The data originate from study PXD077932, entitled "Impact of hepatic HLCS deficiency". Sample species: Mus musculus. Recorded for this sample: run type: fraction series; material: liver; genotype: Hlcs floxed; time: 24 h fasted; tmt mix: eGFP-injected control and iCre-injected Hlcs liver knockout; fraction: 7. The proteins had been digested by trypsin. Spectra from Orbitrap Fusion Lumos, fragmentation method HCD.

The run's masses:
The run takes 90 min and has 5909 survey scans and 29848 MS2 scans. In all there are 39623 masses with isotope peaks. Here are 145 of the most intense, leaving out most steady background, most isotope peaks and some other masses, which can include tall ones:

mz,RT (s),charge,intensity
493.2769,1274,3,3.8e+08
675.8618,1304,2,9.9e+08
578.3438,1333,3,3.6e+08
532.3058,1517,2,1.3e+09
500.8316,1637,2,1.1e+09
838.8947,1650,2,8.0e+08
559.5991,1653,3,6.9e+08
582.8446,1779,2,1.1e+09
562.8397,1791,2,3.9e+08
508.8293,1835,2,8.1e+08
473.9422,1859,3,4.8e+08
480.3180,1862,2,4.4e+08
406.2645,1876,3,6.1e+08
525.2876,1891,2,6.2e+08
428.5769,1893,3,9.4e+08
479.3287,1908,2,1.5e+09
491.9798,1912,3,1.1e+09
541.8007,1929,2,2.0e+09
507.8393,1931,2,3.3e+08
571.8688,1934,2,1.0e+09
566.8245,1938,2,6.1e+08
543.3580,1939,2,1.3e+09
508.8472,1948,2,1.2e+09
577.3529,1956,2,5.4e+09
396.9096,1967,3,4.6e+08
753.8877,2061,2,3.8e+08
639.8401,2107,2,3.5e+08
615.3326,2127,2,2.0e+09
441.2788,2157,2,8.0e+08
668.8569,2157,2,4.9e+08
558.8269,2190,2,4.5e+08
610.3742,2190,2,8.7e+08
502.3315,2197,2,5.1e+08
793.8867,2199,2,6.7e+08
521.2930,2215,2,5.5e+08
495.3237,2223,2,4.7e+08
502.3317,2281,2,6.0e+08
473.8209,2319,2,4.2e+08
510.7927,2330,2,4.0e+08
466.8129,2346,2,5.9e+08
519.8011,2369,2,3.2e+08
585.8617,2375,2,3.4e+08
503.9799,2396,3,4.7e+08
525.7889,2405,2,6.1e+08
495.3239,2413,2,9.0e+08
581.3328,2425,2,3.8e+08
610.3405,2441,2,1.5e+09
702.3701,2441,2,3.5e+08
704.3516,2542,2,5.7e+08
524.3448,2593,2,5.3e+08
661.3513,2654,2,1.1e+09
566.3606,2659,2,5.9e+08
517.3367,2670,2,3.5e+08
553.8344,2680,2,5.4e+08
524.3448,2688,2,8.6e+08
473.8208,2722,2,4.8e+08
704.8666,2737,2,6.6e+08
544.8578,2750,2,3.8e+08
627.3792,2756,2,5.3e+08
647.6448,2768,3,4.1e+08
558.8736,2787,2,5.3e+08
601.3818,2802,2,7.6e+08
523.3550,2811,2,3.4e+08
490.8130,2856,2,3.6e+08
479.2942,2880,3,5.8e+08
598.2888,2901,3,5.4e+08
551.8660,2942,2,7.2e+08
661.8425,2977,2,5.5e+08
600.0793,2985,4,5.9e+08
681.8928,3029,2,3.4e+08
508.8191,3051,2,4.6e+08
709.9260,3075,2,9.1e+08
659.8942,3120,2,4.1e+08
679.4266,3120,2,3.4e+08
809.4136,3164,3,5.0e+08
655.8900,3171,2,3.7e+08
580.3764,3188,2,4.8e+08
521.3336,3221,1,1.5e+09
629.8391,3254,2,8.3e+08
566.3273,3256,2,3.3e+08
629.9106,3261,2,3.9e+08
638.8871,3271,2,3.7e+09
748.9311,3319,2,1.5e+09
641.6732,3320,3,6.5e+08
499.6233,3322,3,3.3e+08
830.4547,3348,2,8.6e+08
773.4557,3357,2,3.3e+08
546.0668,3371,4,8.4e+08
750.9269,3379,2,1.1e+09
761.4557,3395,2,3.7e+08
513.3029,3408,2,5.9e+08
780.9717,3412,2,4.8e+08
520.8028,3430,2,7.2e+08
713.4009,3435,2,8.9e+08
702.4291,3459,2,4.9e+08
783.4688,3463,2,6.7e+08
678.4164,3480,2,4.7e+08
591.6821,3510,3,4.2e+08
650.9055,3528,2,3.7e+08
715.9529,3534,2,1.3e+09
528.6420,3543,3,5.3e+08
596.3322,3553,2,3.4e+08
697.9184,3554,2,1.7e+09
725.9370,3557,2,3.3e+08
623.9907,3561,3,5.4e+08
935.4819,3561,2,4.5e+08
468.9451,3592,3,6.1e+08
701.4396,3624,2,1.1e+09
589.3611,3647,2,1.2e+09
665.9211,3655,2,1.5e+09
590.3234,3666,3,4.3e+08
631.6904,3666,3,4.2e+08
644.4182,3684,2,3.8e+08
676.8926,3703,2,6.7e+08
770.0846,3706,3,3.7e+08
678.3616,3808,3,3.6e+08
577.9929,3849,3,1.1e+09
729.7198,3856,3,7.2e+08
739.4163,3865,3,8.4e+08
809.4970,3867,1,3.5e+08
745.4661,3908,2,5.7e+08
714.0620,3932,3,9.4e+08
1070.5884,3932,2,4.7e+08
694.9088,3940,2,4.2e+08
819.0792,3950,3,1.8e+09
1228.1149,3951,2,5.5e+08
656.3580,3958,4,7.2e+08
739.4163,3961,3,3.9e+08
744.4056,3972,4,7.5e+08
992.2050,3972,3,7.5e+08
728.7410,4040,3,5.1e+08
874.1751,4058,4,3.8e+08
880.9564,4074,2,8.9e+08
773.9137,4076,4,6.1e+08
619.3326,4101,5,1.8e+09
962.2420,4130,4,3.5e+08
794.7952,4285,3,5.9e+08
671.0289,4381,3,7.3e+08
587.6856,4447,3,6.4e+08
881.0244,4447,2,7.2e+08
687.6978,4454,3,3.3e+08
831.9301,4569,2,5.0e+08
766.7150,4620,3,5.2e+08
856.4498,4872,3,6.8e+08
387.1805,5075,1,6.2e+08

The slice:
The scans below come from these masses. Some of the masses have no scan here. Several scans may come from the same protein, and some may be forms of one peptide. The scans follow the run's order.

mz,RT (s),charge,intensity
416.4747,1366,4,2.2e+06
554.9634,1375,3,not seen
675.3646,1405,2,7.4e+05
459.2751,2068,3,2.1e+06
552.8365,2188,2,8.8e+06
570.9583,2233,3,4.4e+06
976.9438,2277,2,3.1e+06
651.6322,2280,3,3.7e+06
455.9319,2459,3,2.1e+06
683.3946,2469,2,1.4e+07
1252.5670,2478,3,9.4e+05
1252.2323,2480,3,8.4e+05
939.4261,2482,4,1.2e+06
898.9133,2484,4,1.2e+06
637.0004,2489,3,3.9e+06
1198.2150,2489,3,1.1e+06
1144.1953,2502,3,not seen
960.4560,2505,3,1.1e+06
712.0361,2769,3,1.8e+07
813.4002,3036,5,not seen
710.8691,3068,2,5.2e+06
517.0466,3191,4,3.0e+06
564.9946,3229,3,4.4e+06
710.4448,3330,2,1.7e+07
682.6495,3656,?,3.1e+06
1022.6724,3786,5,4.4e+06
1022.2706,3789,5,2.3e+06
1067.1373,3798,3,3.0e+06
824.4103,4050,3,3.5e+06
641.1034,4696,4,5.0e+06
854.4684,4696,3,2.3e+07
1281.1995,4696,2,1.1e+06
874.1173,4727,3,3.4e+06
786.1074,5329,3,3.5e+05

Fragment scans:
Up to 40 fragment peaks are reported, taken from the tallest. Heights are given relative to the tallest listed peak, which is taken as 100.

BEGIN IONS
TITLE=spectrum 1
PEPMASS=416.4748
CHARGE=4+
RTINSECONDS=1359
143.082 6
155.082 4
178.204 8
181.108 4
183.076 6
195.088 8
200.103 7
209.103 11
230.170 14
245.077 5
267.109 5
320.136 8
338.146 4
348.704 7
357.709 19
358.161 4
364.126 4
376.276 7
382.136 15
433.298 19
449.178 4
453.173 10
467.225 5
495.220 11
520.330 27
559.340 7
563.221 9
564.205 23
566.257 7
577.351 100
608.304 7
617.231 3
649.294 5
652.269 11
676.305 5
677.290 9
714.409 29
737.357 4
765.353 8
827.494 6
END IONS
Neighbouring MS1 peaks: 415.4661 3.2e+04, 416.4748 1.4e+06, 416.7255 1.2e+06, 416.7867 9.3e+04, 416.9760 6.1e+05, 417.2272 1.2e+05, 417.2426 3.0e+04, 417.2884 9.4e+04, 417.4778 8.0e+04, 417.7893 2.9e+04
Proposed peptide: AAQAHEDIIHGSGK(+229.16)
Probability correct: 0.99
Peak assignments: 376.28 is y1; 433.30 is y2; 520.33 is y3; 577.35 is y4; 714.41 is y5; 357.71 is y5^2; 827.49 is y6; 143.08 is b2; 559.34 is y4-H2O; 348.70 is y5-H2O^2; 181.11 is int AH-CO; 195.09 is int HG; 200.10 is int AQ; 209.10 is int AH; 245.08 is int ED; 267.11 is int HE; 320.14 is int AHE-H2O; 338.15 is int AHE; 358.16 is int EDI; 364.13 is int HED-H2O; 382.14 is int HED; 453.17 is int AHED; 495.22 is int HEDI; 230.17 is cleaved tag

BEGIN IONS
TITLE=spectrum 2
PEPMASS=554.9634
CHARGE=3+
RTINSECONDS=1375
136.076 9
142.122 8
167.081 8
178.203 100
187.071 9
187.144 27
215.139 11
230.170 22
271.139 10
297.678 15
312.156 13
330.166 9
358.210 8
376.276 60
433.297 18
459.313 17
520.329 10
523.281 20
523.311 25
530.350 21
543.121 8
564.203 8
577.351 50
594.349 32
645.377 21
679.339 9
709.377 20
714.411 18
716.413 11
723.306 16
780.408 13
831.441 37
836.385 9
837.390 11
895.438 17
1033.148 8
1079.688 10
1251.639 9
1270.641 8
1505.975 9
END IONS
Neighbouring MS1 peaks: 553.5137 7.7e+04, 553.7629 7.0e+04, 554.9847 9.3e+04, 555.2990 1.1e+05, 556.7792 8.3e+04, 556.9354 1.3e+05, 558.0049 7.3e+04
Same neutral mass as scan 1, at another charge and at about the same time. Shared peaks include that scan's y1, y2, y3, y4 and y5.
Proposed peptide: AAQAHEDIIHGSGK(+229.16)
Probability correct: 0.99
Peak assignments: 376.28 is y1; 433.30 is y2; 520.33 is y3; 577.35 is y4; 714.41 is y5; 271.14 is b3; 723.31 is b7; 836.39 is b8; 230.17 is cleaved tag

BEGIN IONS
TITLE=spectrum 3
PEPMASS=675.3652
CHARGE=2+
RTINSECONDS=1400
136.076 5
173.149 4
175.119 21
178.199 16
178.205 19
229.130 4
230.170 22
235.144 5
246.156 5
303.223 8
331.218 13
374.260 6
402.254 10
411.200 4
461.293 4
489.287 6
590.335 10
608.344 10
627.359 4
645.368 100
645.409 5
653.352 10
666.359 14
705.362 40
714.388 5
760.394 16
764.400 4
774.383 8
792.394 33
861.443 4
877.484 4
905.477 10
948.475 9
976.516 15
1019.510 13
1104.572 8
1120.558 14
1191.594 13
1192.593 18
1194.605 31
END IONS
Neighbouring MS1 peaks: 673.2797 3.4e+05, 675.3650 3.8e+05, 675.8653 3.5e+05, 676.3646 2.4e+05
Proposed peptide: (+229.16)-TASTN(+0.98)SIAQAR
Probability correct: 0.99
Peak assignments: 175.12 is y1; 246.16 is y2; 645.37 is y6; 760.39 is y7; 861.44 is y8; 948.48 is y9; 1019.51 is y10; 331.22 is b1; 402.25 is b2; 489.29 is b3; 590.34 is b4; 705.36 is b5; 792.39 is b6; 905.48 is b7; 976.52 is b8; 1104.57 is b9; 229.13 is y2-NH3; 627.36 is y6-H2O; 774.38 is b6-H2O; 303.22 is a1; 374.26 is a2; 461.29 is a3; 764.40 is a6; 877.48 is a7; 666.36 is prec-H2O^2; 230.17 is cleaved tag

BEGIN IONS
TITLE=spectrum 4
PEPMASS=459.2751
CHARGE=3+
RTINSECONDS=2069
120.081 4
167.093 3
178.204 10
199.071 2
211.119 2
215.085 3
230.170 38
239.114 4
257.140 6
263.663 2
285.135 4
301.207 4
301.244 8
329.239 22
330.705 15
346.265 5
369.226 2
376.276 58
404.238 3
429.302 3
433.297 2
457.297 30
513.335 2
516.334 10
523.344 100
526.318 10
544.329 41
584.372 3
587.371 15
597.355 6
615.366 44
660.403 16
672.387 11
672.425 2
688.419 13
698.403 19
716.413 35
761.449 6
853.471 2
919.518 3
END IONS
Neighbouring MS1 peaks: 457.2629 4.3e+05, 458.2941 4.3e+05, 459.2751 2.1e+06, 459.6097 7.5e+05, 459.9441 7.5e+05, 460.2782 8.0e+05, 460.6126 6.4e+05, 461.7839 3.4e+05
Proposed peptide: (+229.16)-VQSATHFK(+229.16)
Probability correct: 0.99
Peak assignments: 376.28 is y1; 523.34 is y2; 660.40 is y3; 330.71 is y3^2; 761.45 is y4; 919.52 is y6; 329.24 is b1; 457.30 is b2; 544.33 is b3; 615.37 is b4; 716.41 is b5; 853.47 is b6; 526.32 is b3-H2O; 597.36 is b4-H2O; 698.40 is b5-H2O; 301.24 is a1; 429.30 is a2; 516.33 is a3; 587.37 is a4; 688.42 is a5; 211.12 is int TH-CO; 239.11 is int TH; 257.14 is int HF-CO; 285.14 is int HF; 120.08 is F immonium; 230.17 is cleaved tag

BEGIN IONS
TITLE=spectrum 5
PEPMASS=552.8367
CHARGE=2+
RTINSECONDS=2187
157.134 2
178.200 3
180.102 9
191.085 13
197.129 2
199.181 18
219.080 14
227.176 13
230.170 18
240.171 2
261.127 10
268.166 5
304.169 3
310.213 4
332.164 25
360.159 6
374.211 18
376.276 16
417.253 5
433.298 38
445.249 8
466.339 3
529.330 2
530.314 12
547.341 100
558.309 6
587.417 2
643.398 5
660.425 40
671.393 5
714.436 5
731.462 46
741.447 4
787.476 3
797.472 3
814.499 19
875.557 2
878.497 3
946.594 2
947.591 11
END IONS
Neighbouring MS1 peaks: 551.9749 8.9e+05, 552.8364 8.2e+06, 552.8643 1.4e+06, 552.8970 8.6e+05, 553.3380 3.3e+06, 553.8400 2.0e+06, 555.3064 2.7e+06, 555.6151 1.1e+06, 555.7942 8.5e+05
Proposed peptide: ILM(+15.99)AINGK(+229.16)
Probability correct: 0.99
Peak assignments: 376.28 is y1; 433.30 is y2; 547.34 is y3; 660.43 is y4; 731.46 is y5; 878.50 is y6; 227.18 is b2; 374.21 is b3; 445.25 is b4; 529.33 is y3-H2O; 530.31 is y3-NH3; 643.40 is y4-NH3; 714.44 is y5-NH3; 814.50 is y6-CH4SO; 310.21 is b3-CH4SO; 199.18 is a2; 417.25 is a4; 191.09 is int M(+15.99)A-CO; 219.08 is int M(+15.99)A; 261.13 is int LM(+15.99); 332.16 is int LM(+15.99)A; 230.17 is cleaved tag

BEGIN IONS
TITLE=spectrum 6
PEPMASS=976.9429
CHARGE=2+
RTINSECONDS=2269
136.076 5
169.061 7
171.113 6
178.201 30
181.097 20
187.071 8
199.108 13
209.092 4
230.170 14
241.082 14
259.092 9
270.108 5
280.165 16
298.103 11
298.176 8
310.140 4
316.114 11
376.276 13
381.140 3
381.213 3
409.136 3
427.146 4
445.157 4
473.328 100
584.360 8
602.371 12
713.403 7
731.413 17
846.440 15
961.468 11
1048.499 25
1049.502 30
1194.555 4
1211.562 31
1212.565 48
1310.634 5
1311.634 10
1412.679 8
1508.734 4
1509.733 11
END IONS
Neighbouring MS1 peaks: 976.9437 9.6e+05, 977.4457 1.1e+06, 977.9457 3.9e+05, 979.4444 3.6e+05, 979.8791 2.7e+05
Proposed peptide: EGEEPTVYSDDEEPK(+229.16)
Probability correct: 0.99
Peak assignments: 376.28 is y1; 473.33 is y2; 602.37 is y3; 731.41 is y4; 846.44 is y5; 961.47 is y6; 1048.50 is y7; 1211.56 is y8; 1310.63 is y9; 1508.73 is y11; 187.07 is b2; 316.11 is b3; 445.16 is b4; 584.36 is y3-H2O; 713.40 is y4-H2O; 169.06 is b2-H2O; 298.10 is b3-H2O; 427.15 is b4-H2O; 171.11 is int PT-CO; 181.10 is int PT-H2O; 199.11 is int PT; 241.08 is int EE-H2O; 259.09 is int EE; 280.17 is int PTV-H2O; 298.18 is int PTV; 136.08 is Y immonium; 230.17 is cleaved tag; 1049.50 is y7 isotope

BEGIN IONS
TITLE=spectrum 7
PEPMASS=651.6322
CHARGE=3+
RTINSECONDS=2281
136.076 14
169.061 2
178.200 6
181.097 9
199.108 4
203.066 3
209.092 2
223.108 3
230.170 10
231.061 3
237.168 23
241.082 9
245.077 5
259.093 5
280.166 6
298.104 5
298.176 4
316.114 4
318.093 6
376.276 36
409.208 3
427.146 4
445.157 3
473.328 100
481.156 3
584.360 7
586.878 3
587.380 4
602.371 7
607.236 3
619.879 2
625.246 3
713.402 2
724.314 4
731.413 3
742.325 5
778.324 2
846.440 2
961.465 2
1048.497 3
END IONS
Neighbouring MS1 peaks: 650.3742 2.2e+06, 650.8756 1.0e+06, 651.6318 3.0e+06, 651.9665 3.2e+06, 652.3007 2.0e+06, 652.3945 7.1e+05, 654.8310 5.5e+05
Same neutral mass as scan 6, in a different charge state and at about the same time. Recurring here: scan 6's b4, y1, y2, y3, y4, y5, y6 and y7.
Proposed peptide: EGEEPTVYSDDEEPK(+229.16)
Probability correct: 0.98
Peak assignments: 376.28 is y1; 473.33 is y2; 237.17 is y2^2; 602.37 is y3; 731.41 is y4; 846.44 is y5; 961.47 is y6; 1048.50 is y7; 316.11 is b3; 445.16 is b4; 742.33 is b7; 584.36 is y3-H2O; 713.40 is y4-H2O; 169.06 is b2-H2O; 298.10 is b3-H2O; 427.15 is b4-H2O; 625.25 is b6-H2O; 724.31 is b7-H2O; 181.10 is int PT-H2O; 199.11 is int PT; 203.07 is int SD; 231.06 is int DD; 241.08 is int EE-H2O; 245.08 is int DE; 259.09 is int EE; 280.17 is int PTV-H2O; 298.18 is int PTV; 318.09 is int SDD; 481.16 is int YSDD; 136.08 is Y immonium; 230.17 is cleaved tag

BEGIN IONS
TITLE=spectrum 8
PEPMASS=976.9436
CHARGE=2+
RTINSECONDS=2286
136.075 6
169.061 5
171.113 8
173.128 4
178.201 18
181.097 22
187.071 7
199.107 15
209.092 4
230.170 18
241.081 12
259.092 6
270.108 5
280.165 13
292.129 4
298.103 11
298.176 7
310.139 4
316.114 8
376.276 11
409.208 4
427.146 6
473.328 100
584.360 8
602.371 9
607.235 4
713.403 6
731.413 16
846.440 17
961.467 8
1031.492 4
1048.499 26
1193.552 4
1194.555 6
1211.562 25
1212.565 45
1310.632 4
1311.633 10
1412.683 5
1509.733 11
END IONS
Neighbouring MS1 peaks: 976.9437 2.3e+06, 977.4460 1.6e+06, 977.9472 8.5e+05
Same precursor as scan 6 and at about the same time. Recurring here: scan 6's y2, y3, y4, y5, y6, y7, y8 and y9.
Proposed peptide: EGEEPTVYSDDEEPK(+229.16)
Probability correct: 0.99
Peak assignments: 376.28 is y1; 473.33 is y2; 602.37 is y3; 731.41 is y4; 846.44 is y5; 961.47 is y6; 1048.50 is y7; 1211.56 is y8; 1310.63 is y9; 187.07 is b2; 316.11 is b3; 584.36 is y3-H2O; 713.40 is y4-H2O; 1193.55 is y8-H2O; 169.06 is b2-H2O; 298.10 is b3-H2O; 427.15 is b4-H2O; 171.11 is int PT-CO; 181.10 is int PT-H2O; 199.11 is int PT; 241.08 is int EE-H2O; 259.09 is int EE; 280.17 is int PTV-H2O; 298.18 is int PTV; 136.08 is Y immonium; 230.17 is cleaved tag

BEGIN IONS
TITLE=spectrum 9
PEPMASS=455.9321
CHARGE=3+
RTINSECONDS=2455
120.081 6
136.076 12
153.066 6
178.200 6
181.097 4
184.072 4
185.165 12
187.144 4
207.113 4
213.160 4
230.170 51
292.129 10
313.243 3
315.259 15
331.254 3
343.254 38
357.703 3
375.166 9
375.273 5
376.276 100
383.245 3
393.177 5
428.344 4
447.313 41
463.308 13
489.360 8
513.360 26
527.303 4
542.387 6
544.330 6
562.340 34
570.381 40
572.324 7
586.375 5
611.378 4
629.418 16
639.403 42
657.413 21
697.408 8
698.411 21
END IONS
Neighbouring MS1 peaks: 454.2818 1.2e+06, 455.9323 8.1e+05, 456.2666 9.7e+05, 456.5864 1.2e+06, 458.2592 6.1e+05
Proposed peptide: (+229.16)-IIGGSM(+15.99)DAK(+229.16)
Probability correct: 0.99
Peak assignments: 376.28 is y1; 447.31 is y2; 562.34 is y3; 343.25 is b1; 513.36 is b3; 570.38 is b4; 657.41 is b5; 544.33 is y3-H2O; 639.40 is b5-H2O; 315.26 is a1; 428.34 is a2; 542.39 is a4; 629.42 is a5; 230.17 is cleaved tag

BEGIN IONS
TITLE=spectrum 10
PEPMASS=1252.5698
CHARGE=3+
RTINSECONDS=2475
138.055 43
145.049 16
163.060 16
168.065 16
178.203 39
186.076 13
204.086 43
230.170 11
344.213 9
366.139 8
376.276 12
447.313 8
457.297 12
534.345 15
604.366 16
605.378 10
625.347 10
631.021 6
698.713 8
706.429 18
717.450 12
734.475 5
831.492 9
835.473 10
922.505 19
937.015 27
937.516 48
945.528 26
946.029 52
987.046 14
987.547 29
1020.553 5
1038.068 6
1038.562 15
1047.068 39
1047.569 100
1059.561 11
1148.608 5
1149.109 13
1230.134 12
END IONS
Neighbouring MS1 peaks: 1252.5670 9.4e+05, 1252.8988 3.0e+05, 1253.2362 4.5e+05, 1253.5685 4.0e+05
Proposed peptide: (+229.16)-NLFLN(+1864.63)HSETASAK(+229.16) at M+1
Probability correct: 0.90
Peak assignments: 376.28 is y1; 447.31 is y2; 534.35 is y3; 605.38 is y4; 706.43 is y5; 835.47 is y6; 922.51 is y7; 1059.56 is y8; 344.21 is b1; 457.30 is b2; 604.37 is b3; 717.45 is b4; 831.49 is b5; 1038.56 is b7-NH3; 138.06 is HexNAc fragment oxonium; 168.07 is HexNAc-2H2O oxonium; 186.08 is HexNAc-H2O oxonium; 204.09 is HexNAc oxonium; 366.14 is HexHexNAc oxonium; 945.53 is Y0^2; 1047.07 is Y1^2; 1148.61 is Y2^2; 230.17 is cleaved tag; 946.03 is Y0^2 isotope; 1047.57 is Y1^2 isotope; 1149.11 is Y2^2 isotope

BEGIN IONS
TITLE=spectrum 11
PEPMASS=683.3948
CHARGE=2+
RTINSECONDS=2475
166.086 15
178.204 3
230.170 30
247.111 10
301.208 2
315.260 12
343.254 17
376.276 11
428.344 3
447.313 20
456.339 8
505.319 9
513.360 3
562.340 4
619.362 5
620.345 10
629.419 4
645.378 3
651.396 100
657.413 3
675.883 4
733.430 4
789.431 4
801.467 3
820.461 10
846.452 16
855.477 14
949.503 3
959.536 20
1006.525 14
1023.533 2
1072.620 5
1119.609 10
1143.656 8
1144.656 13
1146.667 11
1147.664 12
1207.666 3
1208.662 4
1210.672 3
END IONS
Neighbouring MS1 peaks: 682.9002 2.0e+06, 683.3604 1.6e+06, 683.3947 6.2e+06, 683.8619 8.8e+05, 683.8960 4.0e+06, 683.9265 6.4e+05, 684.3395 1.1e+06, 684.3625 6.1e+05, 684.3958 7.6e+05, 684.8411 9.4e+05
The same neutral mass as scan 9, at another charge and at about the same time. The peaks in common include that scan's b1, b3, b5, y1, y2 and y3.
Proposed peptide: (+229.16)-IIGGSM(+15.99)DAK(+229.16)
Probability correct: 0.99
Peak assignments: 376.28 is y1; 447.31 is y2; 562.34 is y3; 1023.53 is y8; 343.25 is b1; 456.34 is b2; 513.36 is b3; 657.41 is b5; 645.38 is y4-CH4SO; 789.43 is y6-CH4SO; 846.45 is y7-CH4SO; 959.54 is y8-CH4SO; 855.48 is b7-CH4SO; 315.26 is a1; 428.34 is a2; 629.42 is a5; 651.40 is prec-CH4SO^2; 230.17 is cleaved tag

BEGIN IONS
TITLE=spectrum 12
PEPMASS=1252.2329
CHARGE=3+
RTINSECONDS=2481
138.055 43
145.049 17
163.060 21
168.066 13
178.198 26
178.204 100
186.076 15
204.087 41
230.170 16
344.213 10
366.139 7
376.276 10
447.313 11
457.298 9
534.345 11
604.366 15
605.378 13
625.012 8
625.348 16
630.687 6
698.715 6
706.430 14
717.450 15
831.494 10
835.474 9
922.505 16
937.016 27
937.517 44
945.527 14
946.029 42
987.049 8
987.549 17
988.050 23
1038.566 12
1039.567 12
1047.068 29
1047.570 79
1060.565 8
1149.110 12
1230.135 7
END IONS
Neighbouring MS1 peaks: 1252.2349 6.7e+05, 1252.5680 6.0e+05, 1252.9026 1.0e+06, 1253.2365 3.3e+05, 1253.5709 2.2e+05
Proposed peptide: (+229.16)-NLFLN(+1864.63)HSETASAK(+229.16)
Probability correct: 0.90
Peak assignments: 376.28 is y1; 447.31 is y2; 534.35 is y3; 605.38 is y4; 706.43 is y5; 835.47 is y6; 922.51 is y7; 344.21 is b1; 457.30 is b2; 604.37 is b3; 717.45 is b4; 831.49 is b5; 1038.57 is b7-NH3; 138.06 is HexNAc fragment oxonium; 168.07 is HexNAc-2H2O oxonium; 186.08 is HexNAc-H2O oxonium; 204.09 is HexNAc oxonium; 366.14 is HexHexNAc oxonium; 630.69 is Y0^3; 945.53 is Y0^2; 1047.07 is Y1^2; 230.17 is cleaved tag; 1039.57 is b7-NH3 isotope

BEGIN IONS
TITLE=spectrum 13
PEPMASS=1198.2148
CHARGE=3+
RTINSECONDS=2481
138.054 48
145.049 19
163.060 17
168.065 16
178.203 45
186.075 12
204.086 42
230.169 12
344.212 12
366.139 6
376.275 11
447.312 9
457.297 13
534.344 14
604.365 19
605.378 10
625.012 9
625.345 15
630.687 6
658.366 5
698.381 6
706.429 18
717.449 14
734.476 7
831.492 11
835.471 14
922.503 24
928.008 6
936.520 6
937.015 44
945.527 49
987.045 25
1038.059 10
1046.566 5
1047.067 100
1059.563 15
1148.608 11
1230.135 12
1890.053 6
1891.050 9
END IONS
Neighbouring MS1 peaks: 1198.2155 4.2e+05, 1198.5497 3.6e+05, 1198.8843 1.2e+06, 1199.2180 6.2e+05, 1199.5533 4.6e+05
Proposed peptide: (+229.16)-NLFLN(+1702.58)HSETASAK(+229.16)
Probability correct: 0.90
Peak assignments: 376.28 is y1; 447.31 is y2; 534.34 is y3; 605.38 is y4; 706.43 is y5; 835.47 is y6; 922.50 is y7; 1059.56 is y8; 344.21 is b1; 457.30 is b2; 604.37 is b3; 717.45 is b4; 831.49 is b5; 138.05 is HexNAc fragment oxonium; 168.07 is HexNAc-2H2O oxonium; 186.08 is HexNAc-H2O oxonium; 204.09 is HexNAc oxonium; 366.14 is HexHexNAc oxonium; 630.69 is Y0^3; 698.38 is Y1^3; 945.53 is Y0^2; 1047.07 is Y1^2; 1148.61 is Y2^2; 1890.05 is Y0; 230.17 is cleaved tag; 1891.05 is Y0 isotope

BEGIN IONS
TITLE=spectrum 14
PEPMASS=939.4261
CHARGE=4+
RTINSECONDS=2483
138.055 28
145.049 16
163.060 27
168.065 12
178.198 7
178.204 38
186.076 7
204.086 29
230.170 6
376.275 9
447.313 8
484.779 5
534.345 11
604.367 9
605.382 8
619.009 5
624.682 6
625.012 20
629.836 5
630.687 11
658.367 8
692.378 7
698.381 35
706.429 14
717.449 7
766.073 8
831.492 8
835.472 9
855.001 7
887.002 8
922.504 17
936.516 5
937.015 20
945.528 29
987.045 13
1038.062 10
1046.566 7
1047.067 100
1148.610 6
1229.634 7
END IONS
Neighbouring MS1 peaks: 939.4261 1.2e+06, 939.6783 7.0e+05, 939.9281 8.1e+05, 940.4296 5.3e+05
Proposed peptide: (+229.16)-NLFLN(+1864.63)HSETASAK(+229.16)
Probability correct: 0.90
Peak assignments: 376.28 is y1; 447.31 is y2; 534.35 is y3; 605.38 is y4; 706.43 is y5; 835.47 is y6; 922.50 is y7; 604.37 is b3; 717.45 is b4; 831.49 is b5; 484.78 is b6^2; 138.06 is HexNAc fragment oxonium; 168.07 is HexNAc-2H2O oxonium; 186.08 is HexNAc-H2O oxonium; 204.09 is HexNAc oxonium; 630.69 is Y0^3; 698.38 is Y1^3; 766.07 is Y2^3; 945.53 is Y0^2; 1047.07 is Y1^2; 1148.61 is Y2^2; 1229.63 is Y3^2; 230.17 is cleaved tag

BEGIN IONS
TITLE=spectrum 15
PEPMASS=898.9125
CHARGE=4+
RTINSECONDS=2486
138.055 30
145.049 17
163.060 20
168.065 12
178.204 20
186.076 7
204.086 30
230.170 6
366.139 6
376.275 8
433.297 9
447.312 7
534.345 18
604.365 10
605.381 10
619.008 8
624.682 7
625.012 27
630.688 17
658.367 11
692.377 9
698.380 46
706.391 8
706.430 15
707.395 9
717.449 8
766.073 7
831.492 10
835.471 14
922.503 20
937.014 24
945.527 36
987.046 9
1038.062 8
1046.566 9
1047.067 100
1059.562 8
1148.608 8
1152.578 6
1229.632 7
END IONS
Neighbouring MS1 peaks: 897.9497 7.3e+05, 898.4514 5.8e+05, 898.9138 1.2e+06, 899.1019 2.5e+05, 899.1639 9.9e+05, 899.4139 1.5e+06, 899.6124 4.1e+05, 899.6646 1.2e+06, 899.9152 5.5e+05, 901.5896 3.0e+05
Proposed peptide: (+229.16)-NLFLN(+1702.58)HSETASAK(+229.16)
Probability correct: 0.90
Peak assignments: 376.28 is y1; 447.31 is y2; 534.35 is y3; 605.38 is y4; 706.43 is y5; 835.47 is y6; 922.50 is y7; 1059.56 is y8; 604.37 is b3; 717.45 is b4; 831.49 is b5; 138.06 is HexNAc fragment oxonium; 168.07 is HexNAc-2H2O oxonium; 186.08 is HexNAc-H2O oxonium; 204.09 is HexNAc oxonium; 366.14 is HexHexNAc oxonium; 630.69 is Y0^3; 698.38 is Y1^3; 766.07 is Y2^3; 945.53 is Y0^2; 1047.07 is Y1^2; 1148.61 is Y2^2; 1229.63 is Y3^2; 230.17 is cleaved tag

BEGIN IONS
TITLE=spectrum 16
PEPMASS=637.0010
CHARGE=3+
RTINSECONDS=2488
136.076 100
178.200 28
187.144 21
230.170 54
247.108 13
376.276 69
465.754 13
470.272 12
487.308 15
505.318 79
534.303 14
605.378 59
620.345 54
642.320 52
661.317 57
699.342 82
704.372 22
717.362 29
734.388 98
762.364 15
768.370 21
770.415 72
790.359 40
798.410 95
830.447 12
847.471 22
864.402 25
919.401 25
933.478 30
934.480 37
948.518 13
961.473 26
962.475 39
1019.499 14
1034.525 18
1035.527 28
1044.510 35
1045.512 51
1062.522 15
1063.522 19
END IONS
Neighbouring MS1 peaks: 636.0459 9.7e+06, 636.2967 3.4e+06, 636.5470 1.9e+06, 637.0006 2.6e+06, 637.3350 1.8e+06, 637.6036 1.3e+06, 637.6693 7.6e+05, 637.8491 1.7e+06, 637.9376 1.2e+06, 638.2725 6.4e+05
Proposed peptide: LRAEGDGVYTLNDEK(+229.16)
Probability correct: 0.99
Peak assignments: 376.28 is y1; 505.32 is y2; 620.35 is y3; 734.39 is y4; 847.47 is y5; 948.52 is y6; 470.27 is b4; 642.32 is b6; 699.34 is b7; 798.41 is b8; 961.47 is b9; 1062.52 is b10; 487.31 is y2-H2O; 717.36 is y4-NH3; 830.45 is y5-NH3; 465.75 is y6-H2O^2; 1044.51 is b10-H2O; 770.42 is a8; 933.48 is a9; 1034.53 is a10; 136.08 is Y immonium; 230.17 is cleaved tag; 1063.52 is b10 isotope

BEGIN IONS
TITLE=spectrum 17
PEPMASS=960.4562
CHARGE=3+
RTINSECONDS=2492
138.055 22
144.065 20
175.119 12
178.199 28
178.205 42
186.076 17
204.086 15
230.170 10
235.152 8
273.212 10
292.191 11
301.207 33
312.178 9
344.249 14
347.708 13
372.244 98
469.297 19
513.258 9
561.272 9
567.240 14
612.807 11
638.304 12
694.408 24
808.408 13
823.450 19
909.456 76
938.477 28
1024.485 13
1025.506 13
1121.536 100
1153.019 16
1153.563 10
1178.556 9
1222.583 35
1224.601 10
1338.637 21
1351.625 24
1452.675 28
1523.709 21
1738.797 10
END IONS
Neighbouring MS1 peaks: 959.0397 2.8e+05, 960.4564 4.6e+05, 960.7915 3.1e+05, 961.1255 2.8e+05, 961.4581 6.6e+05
Proposed peptide: (+229.16)-AAPPQEDSQATETPDTGLYYHR + O-linked sugar of composition HexNAc1 (+203.079 Da) (site open)
Probability correct: 0.90
Peak assignments: 175.12 is y1; 312.18 is y2; 638.30 is y4; 808.41 is y6; 909.46 is y7; 1024.49 is y8; 1121.54 is y9; 561.27 is y9^2; 1222.58 is y10; 1351.63 is y11; 1452.68 is y12; 1523.71 is y13; 1738.80 is y15; 1153.02 is y20^2; 301.21 is b1; 372.24 is b2; 469.30 is b3; 694.41 is b5; 823.45 is b6; 938.48 is b7; 1025.51 is b8; 1153.56 is b9; 1224.60 is b10; 273.21 is a1; 344.25 is a2; 138.06 is HexNAc fragment oxonium; 144.07 is HexNAc fragment oxonium; 186.08 is HexNAc-H2O oxonium; 204.09 is HexNAc oxonium; 1338.64 is Y0^2; 567.24 is int PPQED; 230.17 is cleaved tag

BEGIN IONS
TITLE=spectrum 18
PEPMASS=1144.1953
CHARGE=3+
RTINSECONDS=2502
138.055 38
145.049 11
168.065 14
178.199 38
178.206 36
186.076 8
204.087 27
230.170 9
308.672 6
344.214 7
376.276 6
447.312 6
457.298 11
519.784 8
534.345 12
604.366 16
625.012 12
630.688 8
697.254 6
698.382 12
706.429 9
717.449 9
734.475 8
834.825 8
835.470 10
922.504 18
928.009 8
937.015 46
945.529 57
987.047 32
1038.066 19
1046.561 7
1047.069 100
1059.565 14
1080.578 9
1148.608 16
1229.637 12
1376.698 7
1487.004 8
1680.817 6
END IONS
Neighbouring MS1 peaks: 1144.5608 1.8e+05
Proposed peptide: (+229.16)-NLFLN(+1540.53)HSETASAK(+229.16)
Probability correct: 0.90
Peak assignments: 376.28 is y1; 447.31 is y2; 534.35 is y3; 706.43 is y5; 835.47 is y6; 922.50 is y7; 1059.57 is y8; 344.21 is b1; 457.30 is b2; 604.37 is b3; 717.45 is b4; 519.78 is b7-NH3^2; 138.06 is HexNAc fragment oxonium; 168.07 is HexNAc-2H2O oxonium; 186.08 is HexNAc-H2O oxonium; 204.09 is HexNAc oxonium; 630.69 is Y0^3; 698.38 is Y1^3; 945.53 is Y0^2; 1047.07 is Y1^2; 1148.61 is Y2^2; 1229.64 is Y3^2; 230.17 is cleaved tag

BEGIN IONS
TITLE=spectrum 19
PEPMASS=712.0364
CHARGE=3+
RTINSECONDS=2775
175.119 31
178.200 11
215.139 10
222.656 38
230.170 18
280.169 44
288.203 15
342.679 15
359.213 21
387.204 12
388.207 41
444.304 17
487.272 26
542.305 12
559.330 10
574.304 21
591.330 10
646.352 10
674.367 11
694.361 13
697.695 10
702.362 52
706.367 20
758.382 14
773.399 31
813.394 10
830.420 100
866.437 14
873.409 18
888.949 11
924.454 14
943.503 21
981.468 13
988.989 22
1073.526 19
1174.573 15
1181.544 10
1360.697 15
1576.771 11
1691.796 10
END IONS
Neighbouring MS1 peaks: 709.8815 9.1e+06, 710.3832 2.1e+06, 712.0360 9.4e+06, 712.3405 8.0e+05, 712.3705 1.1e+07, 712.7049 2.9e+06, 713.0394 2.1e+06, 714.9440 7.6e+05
Proposed peptide: (+229.16)-EQSQAGLTSLDTDDRLR
Probability correct: 0.99
Peak assignments: 175.12 is y1; 288.20 is y2; 444.30 is y3; 222.66 is y3^2; 559.33 is y4; 280.17 is y4^2; 388.21 is y6^2; 359.21 is b1; 487.27 is b2; 574.30 is b3; 702.36 is b4; 773.40 is b5; 830.42 is b6; 943.50 is b7; 542.31 is y4-NH3; 758.38 is y6-NH3; 873.41 is y7-NH3; 1073.53 is y9-NH3; 1174.57 is y10-NH3; 813.39 is b6-NH3; 674.37 is a4; 706.37 is prec-NH3^3; 215.14 is int LT; 230.17 is cleaved tag

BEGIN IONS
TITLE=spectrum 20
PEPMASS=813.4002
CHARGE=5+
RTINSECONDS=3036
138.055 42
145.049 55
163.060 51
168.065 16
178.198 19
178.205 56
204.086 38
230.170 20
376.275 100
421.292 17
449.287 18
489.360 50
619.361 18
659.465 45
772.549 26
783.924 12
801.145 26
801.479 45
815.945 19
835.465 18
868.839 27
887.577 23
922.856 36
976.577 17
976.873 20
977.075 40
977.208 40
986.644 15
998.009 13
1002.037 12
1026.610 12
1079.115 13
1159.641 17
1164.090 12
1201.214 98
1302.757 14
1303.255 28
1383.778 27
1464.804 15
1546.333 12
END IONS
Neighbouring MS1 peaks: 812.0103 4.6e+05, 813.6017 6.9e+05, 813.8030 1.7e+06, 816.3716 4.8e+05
Proposed peptide: (+229.16)-VVLHPN(+1864.63)HSVVDIGLIK(+229.16)
Probability correct: 0.90
Peak assignments: 376.28 is y1; 489.36 is y2; 659.47 is y4; 772.55 is y5; 887.58 is y6; 986.64 is y7; 1026.61 is b7; 138.06 is HexNAc fragment oxonium; 168.07 is HexNAc-2H2O oxonium; 204.09 is HexNAc oxonium; 801.15 is Y1^3; 868.84 is Y2^3; 922.86 is Y3^3; 976.87 is Y4^3; 1201.21 is Y1^2; 1302.76 is Y2^2; 1383.78 is Y3^2; 1464.80 is Y4^2; 230.17 is cleaved tag; 801.48 is Y1^3 isotope; 977.21 is Y4^3 isotope; 1303.26 is Y2^2 isotope

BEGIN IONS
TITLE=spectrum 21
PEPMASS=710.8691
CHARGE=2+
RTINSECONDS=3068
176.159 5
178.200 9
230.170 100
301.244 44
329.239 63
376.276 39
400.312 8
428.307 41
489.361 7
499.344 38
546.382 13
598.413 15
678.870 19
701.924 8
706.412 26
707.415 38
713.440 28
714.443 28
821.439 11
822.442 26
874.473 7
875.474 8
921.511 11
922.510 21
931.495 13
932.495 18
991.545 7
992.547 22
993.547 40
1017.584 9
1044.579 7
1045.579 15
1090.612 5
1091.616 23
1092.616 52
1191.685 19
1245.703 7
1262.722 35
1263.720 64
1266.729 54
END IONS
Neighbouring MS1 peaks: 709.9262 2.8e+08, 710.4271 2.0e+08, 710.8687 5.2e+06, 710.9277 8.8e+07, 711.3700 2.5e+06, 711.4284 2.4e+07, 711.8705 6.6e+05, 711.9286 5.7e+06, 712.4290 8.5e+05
Proposed peptide: unassigned
Part of the spectrum fits: (+229.16)-VVAVDC(+57.02)GIK(+229.16) (2+, m/z 709.93): 376.28 is y1; 428.31 is b2; 489.36 is y2; 499.34 is b3; 546.38 is y3; 598.41 is b4; 706.41 is y4; 713.44 is b5; 821.44 is y5; 991.55 is y7; 1090.61 is y8

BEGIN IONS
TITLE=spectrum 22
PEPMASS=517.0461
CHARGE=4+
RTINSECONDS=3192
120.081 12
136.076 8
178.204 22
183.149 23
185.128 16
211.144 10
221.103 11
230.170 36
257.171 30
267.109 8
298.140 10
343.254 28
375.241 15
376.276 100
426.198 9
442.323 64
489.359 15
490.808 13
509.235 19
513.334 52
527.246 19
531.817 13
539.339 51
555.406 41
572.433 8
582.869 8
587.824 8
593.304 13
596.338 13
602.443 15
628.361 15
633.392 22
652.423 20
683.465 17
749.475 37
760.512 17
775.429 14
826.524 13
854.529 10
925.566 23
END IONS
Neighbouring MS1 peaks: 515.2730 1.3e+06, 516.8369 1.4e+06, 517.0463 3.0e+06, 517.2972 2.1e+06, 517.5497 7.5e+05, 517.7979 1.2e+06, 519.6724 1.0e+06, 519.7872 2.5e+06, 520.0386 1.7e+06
Proposed peptide: (+229.16)-LVLQNGAHEVFN(+0.98)HK(+229.16)
Probability correct: 0.99
Peak assignments: 376.28 is y1; 513.33 is y2; 257.17 is y2^2; 628.36 is y3; 775.43 is y4; 343.25 is b1; 442.32 is b2; 555.41 is b3; 683.47 is b4; 854.53 is b6; 925.57 is b7; 531.82 is b8^2; 596.34 is b9^2; 587.82 is b9-NH3^2; 267.11 is int HE; 120.08 is F immonium; 230.17 is cleaved tag

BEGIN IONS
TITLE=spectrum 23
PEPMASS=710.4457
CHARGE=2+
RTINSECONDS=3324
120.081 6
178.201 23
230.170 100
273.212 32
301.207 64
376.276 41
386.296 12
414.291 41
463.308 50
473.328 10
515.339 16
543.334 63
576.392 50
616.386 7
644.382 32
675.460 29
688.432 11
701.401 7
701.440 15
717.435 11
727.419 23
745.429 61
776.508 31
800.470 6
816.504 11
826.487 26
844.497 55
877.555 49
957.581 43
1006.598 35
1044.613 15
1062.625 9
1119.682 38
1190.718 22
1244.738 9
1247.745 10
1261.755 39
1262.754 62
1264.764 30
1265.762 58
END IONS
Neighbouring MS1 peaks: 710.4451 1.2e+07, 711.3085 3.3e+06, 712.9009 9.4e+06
Proposed peptide: (+229.16)-ALETTVLSK(+229.16)
Probability correct: 0.99
Peak assignments: 376.28 is y1; 463.31 is y2; 576.39 is y3; 675.46 is y4; 776.51 is y5; 877.56 is y6; 1006.60 is y7; 1119.68 is y8; 301.21 is b1; 414.29 is b2; 543.33 is b3; 644.38 is b4; 745.43 is b5; 844.50 is b6; 957.58 is b7; 1044.61 is b8; 727.42 is b5-H2O; 826.49 is b6-H2O; 273.21 is a1; 386.30 is a2; 515.34 is a3; 616.39 is a4; 717.44 is a5; 816.50 is a6; 701.44 is prec-H2O^2; 230.17 is cleaved tag

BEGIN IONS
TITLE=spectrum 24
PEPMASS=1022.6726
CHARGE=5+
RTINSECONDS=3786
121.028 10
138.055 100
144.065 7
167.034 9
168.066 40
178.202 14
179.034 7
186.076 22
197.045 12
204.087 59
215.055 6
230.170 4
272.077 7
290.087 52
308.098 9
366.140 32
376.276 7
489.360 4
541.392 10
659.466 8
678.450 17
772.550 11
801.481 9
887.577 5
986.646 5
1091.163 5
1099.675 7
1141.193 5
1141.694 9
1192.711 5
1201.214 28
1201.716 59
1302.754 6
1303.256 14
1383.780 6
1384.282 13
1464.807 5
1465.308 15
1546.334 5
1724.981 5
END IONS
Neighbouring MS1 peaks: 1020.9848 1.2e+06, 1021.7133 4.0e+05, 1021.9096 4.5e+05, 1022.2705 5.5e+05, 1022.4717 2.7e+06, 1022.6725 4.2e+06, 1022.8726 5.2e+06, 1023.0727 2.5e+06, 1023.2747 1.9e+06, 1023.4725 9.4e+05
Proposed peptide: (+229.16)-VVLHPN(+2908.98)HSVVDIGLIK(+229.16) at M+2
Probability correct: 0.90
Peak assignments: 376.28 is y1; 489.36 is y2; 659.47 is y4; 772.55 is y5; 887.58 is y6; 986.65 is y7; 541.39 is b3; 678.45 is b4; 138.06 is HexNAc fragment oxonium; 144.07 is HexNAc fragment oxonium; 168.07 is HexNAc-2H2O oxonium; 186.08 is HexNAc-H2O oxonium; 204.09 is HexNAc oxonium; 290.09 is NeuGc-H2O oxonium; 308.10 is NeuGc oxonium; 366.14 is HexHexNAc oxonium; 1099.68 is Y0^2; 1201.21 is Y1^2; 1302.75 is Y2^2; 1383.78 is Y3^2; 1464.81 is Y4^2; 230.17 is cleaved tag; 1201.72 is Y1^2 isotope; 1303.26 is Y2^2 isotope; 1384.28 is Y3^2 isotope; 1465.31 is Y4^2 isotope

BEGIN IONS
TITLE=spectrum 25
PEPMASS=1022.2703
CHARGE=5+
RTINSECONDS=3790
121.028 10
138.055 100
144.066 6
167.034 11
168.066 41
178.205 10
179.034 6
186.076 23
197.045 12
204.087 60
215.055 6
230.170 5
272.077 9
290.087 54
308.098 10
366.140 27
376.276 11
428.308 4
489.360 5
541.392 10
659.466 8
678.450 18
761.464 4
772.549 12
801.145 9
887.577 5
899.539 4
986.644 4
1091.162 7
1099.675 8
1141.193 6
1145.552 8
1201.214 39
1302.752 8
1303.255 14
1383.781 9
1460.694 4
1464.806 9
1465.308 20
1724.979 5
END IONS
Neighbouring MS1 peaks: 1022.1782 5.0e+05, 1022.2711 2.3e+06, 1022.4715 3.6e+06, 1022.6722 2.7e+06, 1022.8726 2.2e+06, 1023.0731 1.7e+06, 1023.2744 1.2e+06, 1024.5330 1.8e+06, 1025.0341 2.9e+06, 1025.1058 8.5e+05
Proposed peptide: (+229.16)-VVLHPN(+2908.98)HSVVDIGLIK(+229.16)
Probability correct: 0.90
Peak assignments: 376.28 is y1; 489.36 is y2; 659.47 is y4; 772.55 is y5; 887.58 is y6; 986.64 is y7; 428.31 is b2; 541.39 is b3; 678.45 is b4; 138.06 is HexNAc fragment oxonium; 144.07 is HexNAc fragment oxonium; 168.07 is HexNAc-2H2O oxonium; 186.08 is HexNAc-H2O oxonium; 204.09 is HexNAc oxonium; 290.09 is NeuGc-H2O oxonium; 308.10 is NeuGc oxonium; 366.14 is HexHexNAc oxonium; 801.15 is Y1^3; 1099.68 is Y0^2; 1201.21 is Y1^2; 1302.75 is Y2^2; 1383.78 is Y3^2; 1464.81 is Y4^2; 230.17 is cleaved tag; 1303.26 is Y2^2 isotope; 1465.31 is Y4^2 isotope

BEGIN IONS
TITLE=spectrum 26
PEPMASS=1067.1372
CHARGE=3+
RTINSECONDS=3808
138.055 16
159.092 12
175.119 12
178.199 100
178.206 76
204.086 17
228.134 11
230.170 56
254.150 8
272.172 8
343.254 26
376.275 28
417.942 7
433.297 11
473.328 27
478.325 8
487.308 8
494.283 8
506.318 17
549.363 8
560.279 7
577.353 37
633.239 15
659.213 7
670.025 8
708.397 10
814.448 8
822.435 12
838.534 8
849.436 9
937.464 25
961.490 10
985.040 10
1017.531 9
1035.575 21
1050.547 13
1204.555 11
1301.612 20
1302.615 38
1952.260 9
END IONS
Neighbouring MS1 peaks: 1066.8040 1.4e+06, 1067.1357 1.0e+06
Proposed peptide: unidentified

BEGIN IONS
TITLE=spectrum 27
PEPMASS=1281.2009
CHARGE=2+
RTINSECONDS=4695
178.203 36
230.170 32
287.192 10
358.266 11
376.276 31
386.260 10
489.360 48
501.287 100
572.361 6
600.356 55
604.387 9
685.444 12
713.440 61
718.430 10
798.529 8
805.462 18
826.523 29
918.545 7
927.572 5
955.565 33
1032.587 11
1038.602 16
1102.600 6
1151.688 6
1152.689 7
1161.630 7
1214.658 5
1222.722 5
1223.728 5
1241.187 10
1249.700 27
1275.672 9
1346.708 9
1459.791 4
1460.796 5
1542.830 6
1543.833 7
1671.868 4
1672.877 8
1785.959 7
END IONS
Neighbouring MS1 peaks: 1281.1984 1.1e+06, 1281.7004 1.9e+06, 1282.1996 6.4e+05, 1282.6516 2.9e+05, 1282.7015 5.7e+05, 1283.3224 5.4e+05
Proposed peptide: (+229.16)-GVDVIIEM(+15.99)LANENLSNDLK(+229.16)
Probability correct: 0.99
Peak assignments: 376.28 is y1; 489.36 is y2; 604.39 is y3; 718.43 is y4; 805.46 is y5; 918.55 is y6; 1032.59 is y7; 1161.63 is y8; 1275.67 is y9; 1346.71 is y10; 1459.79 is y11; 287.19 is b1; 386.26 is b2; 501.29 is b3; 600.36 is b4; 713.44 is b5; 826.52 is b6; 955.57 is b7; 1102.60 is b8; 1542.83 is y12-CH4SO; 1671.87 is y13-CH4SO; 1038.60 is b8-CH4SO; 1151.69 is b9-CH4SO; 1222.72 is b10-CH4SO; 358.27 is a2; 572.36 is a4; 685.44 is a5; 798.53 is a6; 927.57 is a7; 230.17 is cleaved tag; 1152.69 is b9-CH4SO isotope; 1223.73 is b10-CH4SO isotope; 1460.80 is y11 isotope; 1543.83 is y12-CH4SO isotope; 1672.88 is y13-CH4SO isotope

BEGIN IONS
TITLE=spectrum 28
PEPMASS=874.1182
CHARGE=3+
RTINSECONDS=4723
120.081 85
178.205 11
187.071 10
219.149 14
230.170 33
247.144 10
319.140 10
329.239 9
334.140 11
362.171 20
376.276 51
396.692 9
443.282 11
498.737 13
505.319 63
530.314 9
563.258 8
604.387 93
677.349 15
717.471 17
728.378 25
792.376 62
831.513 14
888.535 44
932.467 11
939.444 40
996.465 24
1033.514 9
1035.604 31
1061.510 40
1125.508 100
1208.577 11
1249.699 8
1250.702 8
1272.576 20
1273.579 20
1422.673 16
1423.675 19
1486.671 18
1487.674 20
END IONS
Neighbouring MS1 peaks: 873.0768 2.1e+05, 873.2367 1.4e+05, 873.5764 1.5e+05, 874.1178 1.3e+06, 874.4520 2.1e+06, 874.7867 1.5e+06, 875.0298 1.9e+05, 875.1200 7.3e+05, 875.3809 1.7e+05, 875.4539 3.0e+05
Proposed peptide: (+229.16)-VNSM(+15.99)DFGEFVDVFGNIVEK(+229.16)
Probability correct: 0.99
Peak assignments: 376.28 is y1; 505.32 is y2; 604.39 is y3; 717.47 is y4; 831.51 is y5; 888.54 is y6; 1035.60 is y7; 1249.70 is y9; 329.24 is b1; 443.28 is b2; 530.31 is b3; 677.35 is b4; 792.38 is b5; 939.44 is b6; 996.47 is b7; 1125.51 is b8; 1272.58 is b9; 1486.67 is b11; 728.38 is b5-CH4SO; 932.47 is b7-CH4SO; 1061.51 is b8-CH4SO; 1208.58 is b9-CH4SO; 1422.67 is b11-CH4SO; 187.07 is int GE; 219.15 is int FV-CO; 247.14 is int FV; 319.14 is int FGN; 334.14 is int FGE; 362.17 is int FVD; 120.08 is F immonium; 230.17 is cleaved tag; 1250.70 is y9 isotope; 1273.58 is b9 isotope; 1423.68 is b11-CH4SO isotope; 1487.67 is b11 isotope

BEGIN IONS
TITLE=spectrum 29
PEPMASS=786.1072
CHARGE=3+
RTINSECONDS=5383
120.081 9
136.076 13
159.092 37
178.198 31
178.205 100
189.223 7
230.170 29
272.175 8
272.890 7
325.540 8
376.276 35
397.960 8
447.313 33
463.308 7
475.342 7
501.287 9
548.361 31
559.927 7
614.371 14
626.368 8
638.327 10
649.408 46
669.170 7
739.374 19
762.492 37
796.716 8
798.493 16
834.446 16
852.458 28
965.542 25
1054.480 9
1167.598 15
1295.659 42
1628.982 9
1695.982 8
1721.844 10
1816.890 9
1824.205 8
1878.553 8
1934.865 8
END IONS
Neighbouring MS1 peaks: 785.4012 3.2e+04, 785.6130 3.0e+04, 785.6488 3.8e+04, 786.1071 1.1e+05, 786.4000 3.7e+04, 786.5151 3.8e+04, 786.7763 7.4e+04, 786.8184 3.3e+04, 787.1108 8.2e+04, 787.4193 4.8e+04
Proposed peptide: HGLTTGATLISDQWLLTTAK(+229.16)
Probability correct: 0.99
Peak assignments: 376.28 is y1; 447.31 is y2; 548.36 is y3; 649.41 is y4; 762.49 is y5; 638.33 is b7; 739.37 is b8; 852.46 is b9; 965.54 is b10; 1167.60 is b12; 1295.66 is b13; 834.45 is b9-H2O; 159.09 is W immonium; 230.17 is cleaved tag

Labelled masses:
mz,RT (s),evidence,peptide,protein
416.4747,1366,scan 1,AAQAHEDIIHGSGK(+229.16),Cryz
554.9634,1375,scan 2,AAQAHEDIIHGSGK(+229.16),Cryz
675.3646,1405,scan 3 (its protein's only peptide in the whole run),(+229.16)-TASTN(+0.98)SIAQAR,Gng12 (rests on one peptide)
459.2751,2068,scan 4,(+229.16)-VQSATHFK(+229.16),Vps4b (or a close relative)
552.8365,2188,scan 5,ILM(+15.99)AINGK(+229.16),Pgrmc1
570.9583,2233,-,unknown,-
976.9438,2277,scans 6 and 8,EGEEPTVYSDDEEPK(+229.16),Pgrmc1
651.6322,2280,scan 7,EGEEPTVYSDDEEPK(+229.16),Pgrmc1
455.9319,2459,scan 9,(+229.16)-IIGGSM(+15.99)DAK(+229.16),Hp
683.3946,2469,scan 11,(+229.16)-IIGGSM(+15.99)DAK(+229.16),Hp
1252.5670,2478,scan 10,(+229.16)-NLFLN(+1864.63)HSETASAK(+229.16) at M+1,Hp
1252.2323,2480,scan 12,(+229.16)-NLFLN(+1864.63)HSETASAK(+229.16),Hp
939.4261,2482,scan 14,(+229.16)-NLFLN(+1864.63)HSETASAK(+229.16),Hp
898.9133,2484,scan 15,(+229.16)-NLFLN(+1702.58)HSETASAK(+229.16),Hp
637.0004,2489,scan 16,LRAEGDGVYTLNDEK(+229.16),Hp
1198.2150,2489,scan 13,(+229.16)-NLFLN(+1702.58)HSETASAK(+229.16),Hp
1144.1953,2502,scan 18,(+229.16)-NLFLN(+1540.53)HSETASAK(+229.16),Hp
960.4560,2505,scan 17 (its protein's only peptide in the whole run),(+229.16)-AAPPQEDSQATETPDTGLYYHR with O-linked sugar of composition HexNAc1 (+203.079 Da) (unlocalised),Nucb1 (rests on one peptide)
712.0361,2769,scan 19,(+229.16)-EQSQAGLTSLDTDDRLR,Urad
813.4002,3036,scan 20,(+229.16)-VVLHPN(+1864.63)HSVVDIGLIK(+229.16),Hp
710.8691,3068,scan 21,unknown,-
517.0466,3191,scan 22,(+229.16)-LVLQNGAHEVFN(+0.98)HK(+229.16),Cryz
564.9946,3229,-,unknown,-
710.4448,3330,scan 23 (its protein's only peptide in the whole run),(+229.16)-ALETTVLSK(+229.16),Gsdmd (rests on one peptide)
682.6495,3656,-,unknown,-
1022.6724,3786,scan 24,(+229.16)-VVLHPN(+2908.98)HSVVDIGLIK(+229.16) at M+2,Hp
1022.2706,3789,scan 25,(+229.16)-VVLHPN(+2908.98)HSVVDIGLIK(+229.16),Hp
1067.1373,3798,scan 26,unknown,-
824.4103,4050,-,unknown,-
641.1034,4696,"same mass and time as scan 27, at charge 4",(+229.16)-GVDVIIEM(+15.99)LANENLSNDLK(+229.16),Cryz
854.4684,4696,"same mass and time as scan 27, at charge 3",(+229.16)-GVDVIIEM(+15.99)LANENLSNDLK(+229.16),Cryz
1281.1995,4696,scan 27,(+229.16)-GVDVIIEM(+15.99)LANENLSNDLK(+229.16),Cryz
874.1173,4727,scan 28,(+229.16)-VNSM(+15.99)DFGEFVDVFGNIVEK(+229.16),Urad
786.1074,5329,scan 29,HGLTTGATLISDQWLLTTAK(+229.16),Hp

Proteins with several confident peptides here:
- Scans 1, 2, 22 and 27: 3 peptides of Quinone oxidoreductase (Cryz, P47199). These scans cover residues 188-201, 219-237 and 310-323 of its 331 residues.
- Scans 5, 6, 7 and 8: 2 peptides of Membrane-associated progesterone receptor component 1 (Pgrmc1, O55022). These scans cover residues 89-96 and 173-187 of its 195 residues.
- Scans 9, 10, 11, 12, 13, 14, 15, 16, 18, 20, 24, 25 and 29: 5 peptides of Haptoglobin (Hp, Q61646). These scans cover residues 58-72, 103-111, 124-156 and 177-192 of its 347 residues.
- Scans 19 and 28: 2 peptides of 2-oxo-4-hydroxy-4-carboxy-5-ureidoimidazoline decarboxylase (Urad, Q283N4). These scans cover residues 6-24 and 87-103 of its 178 residues.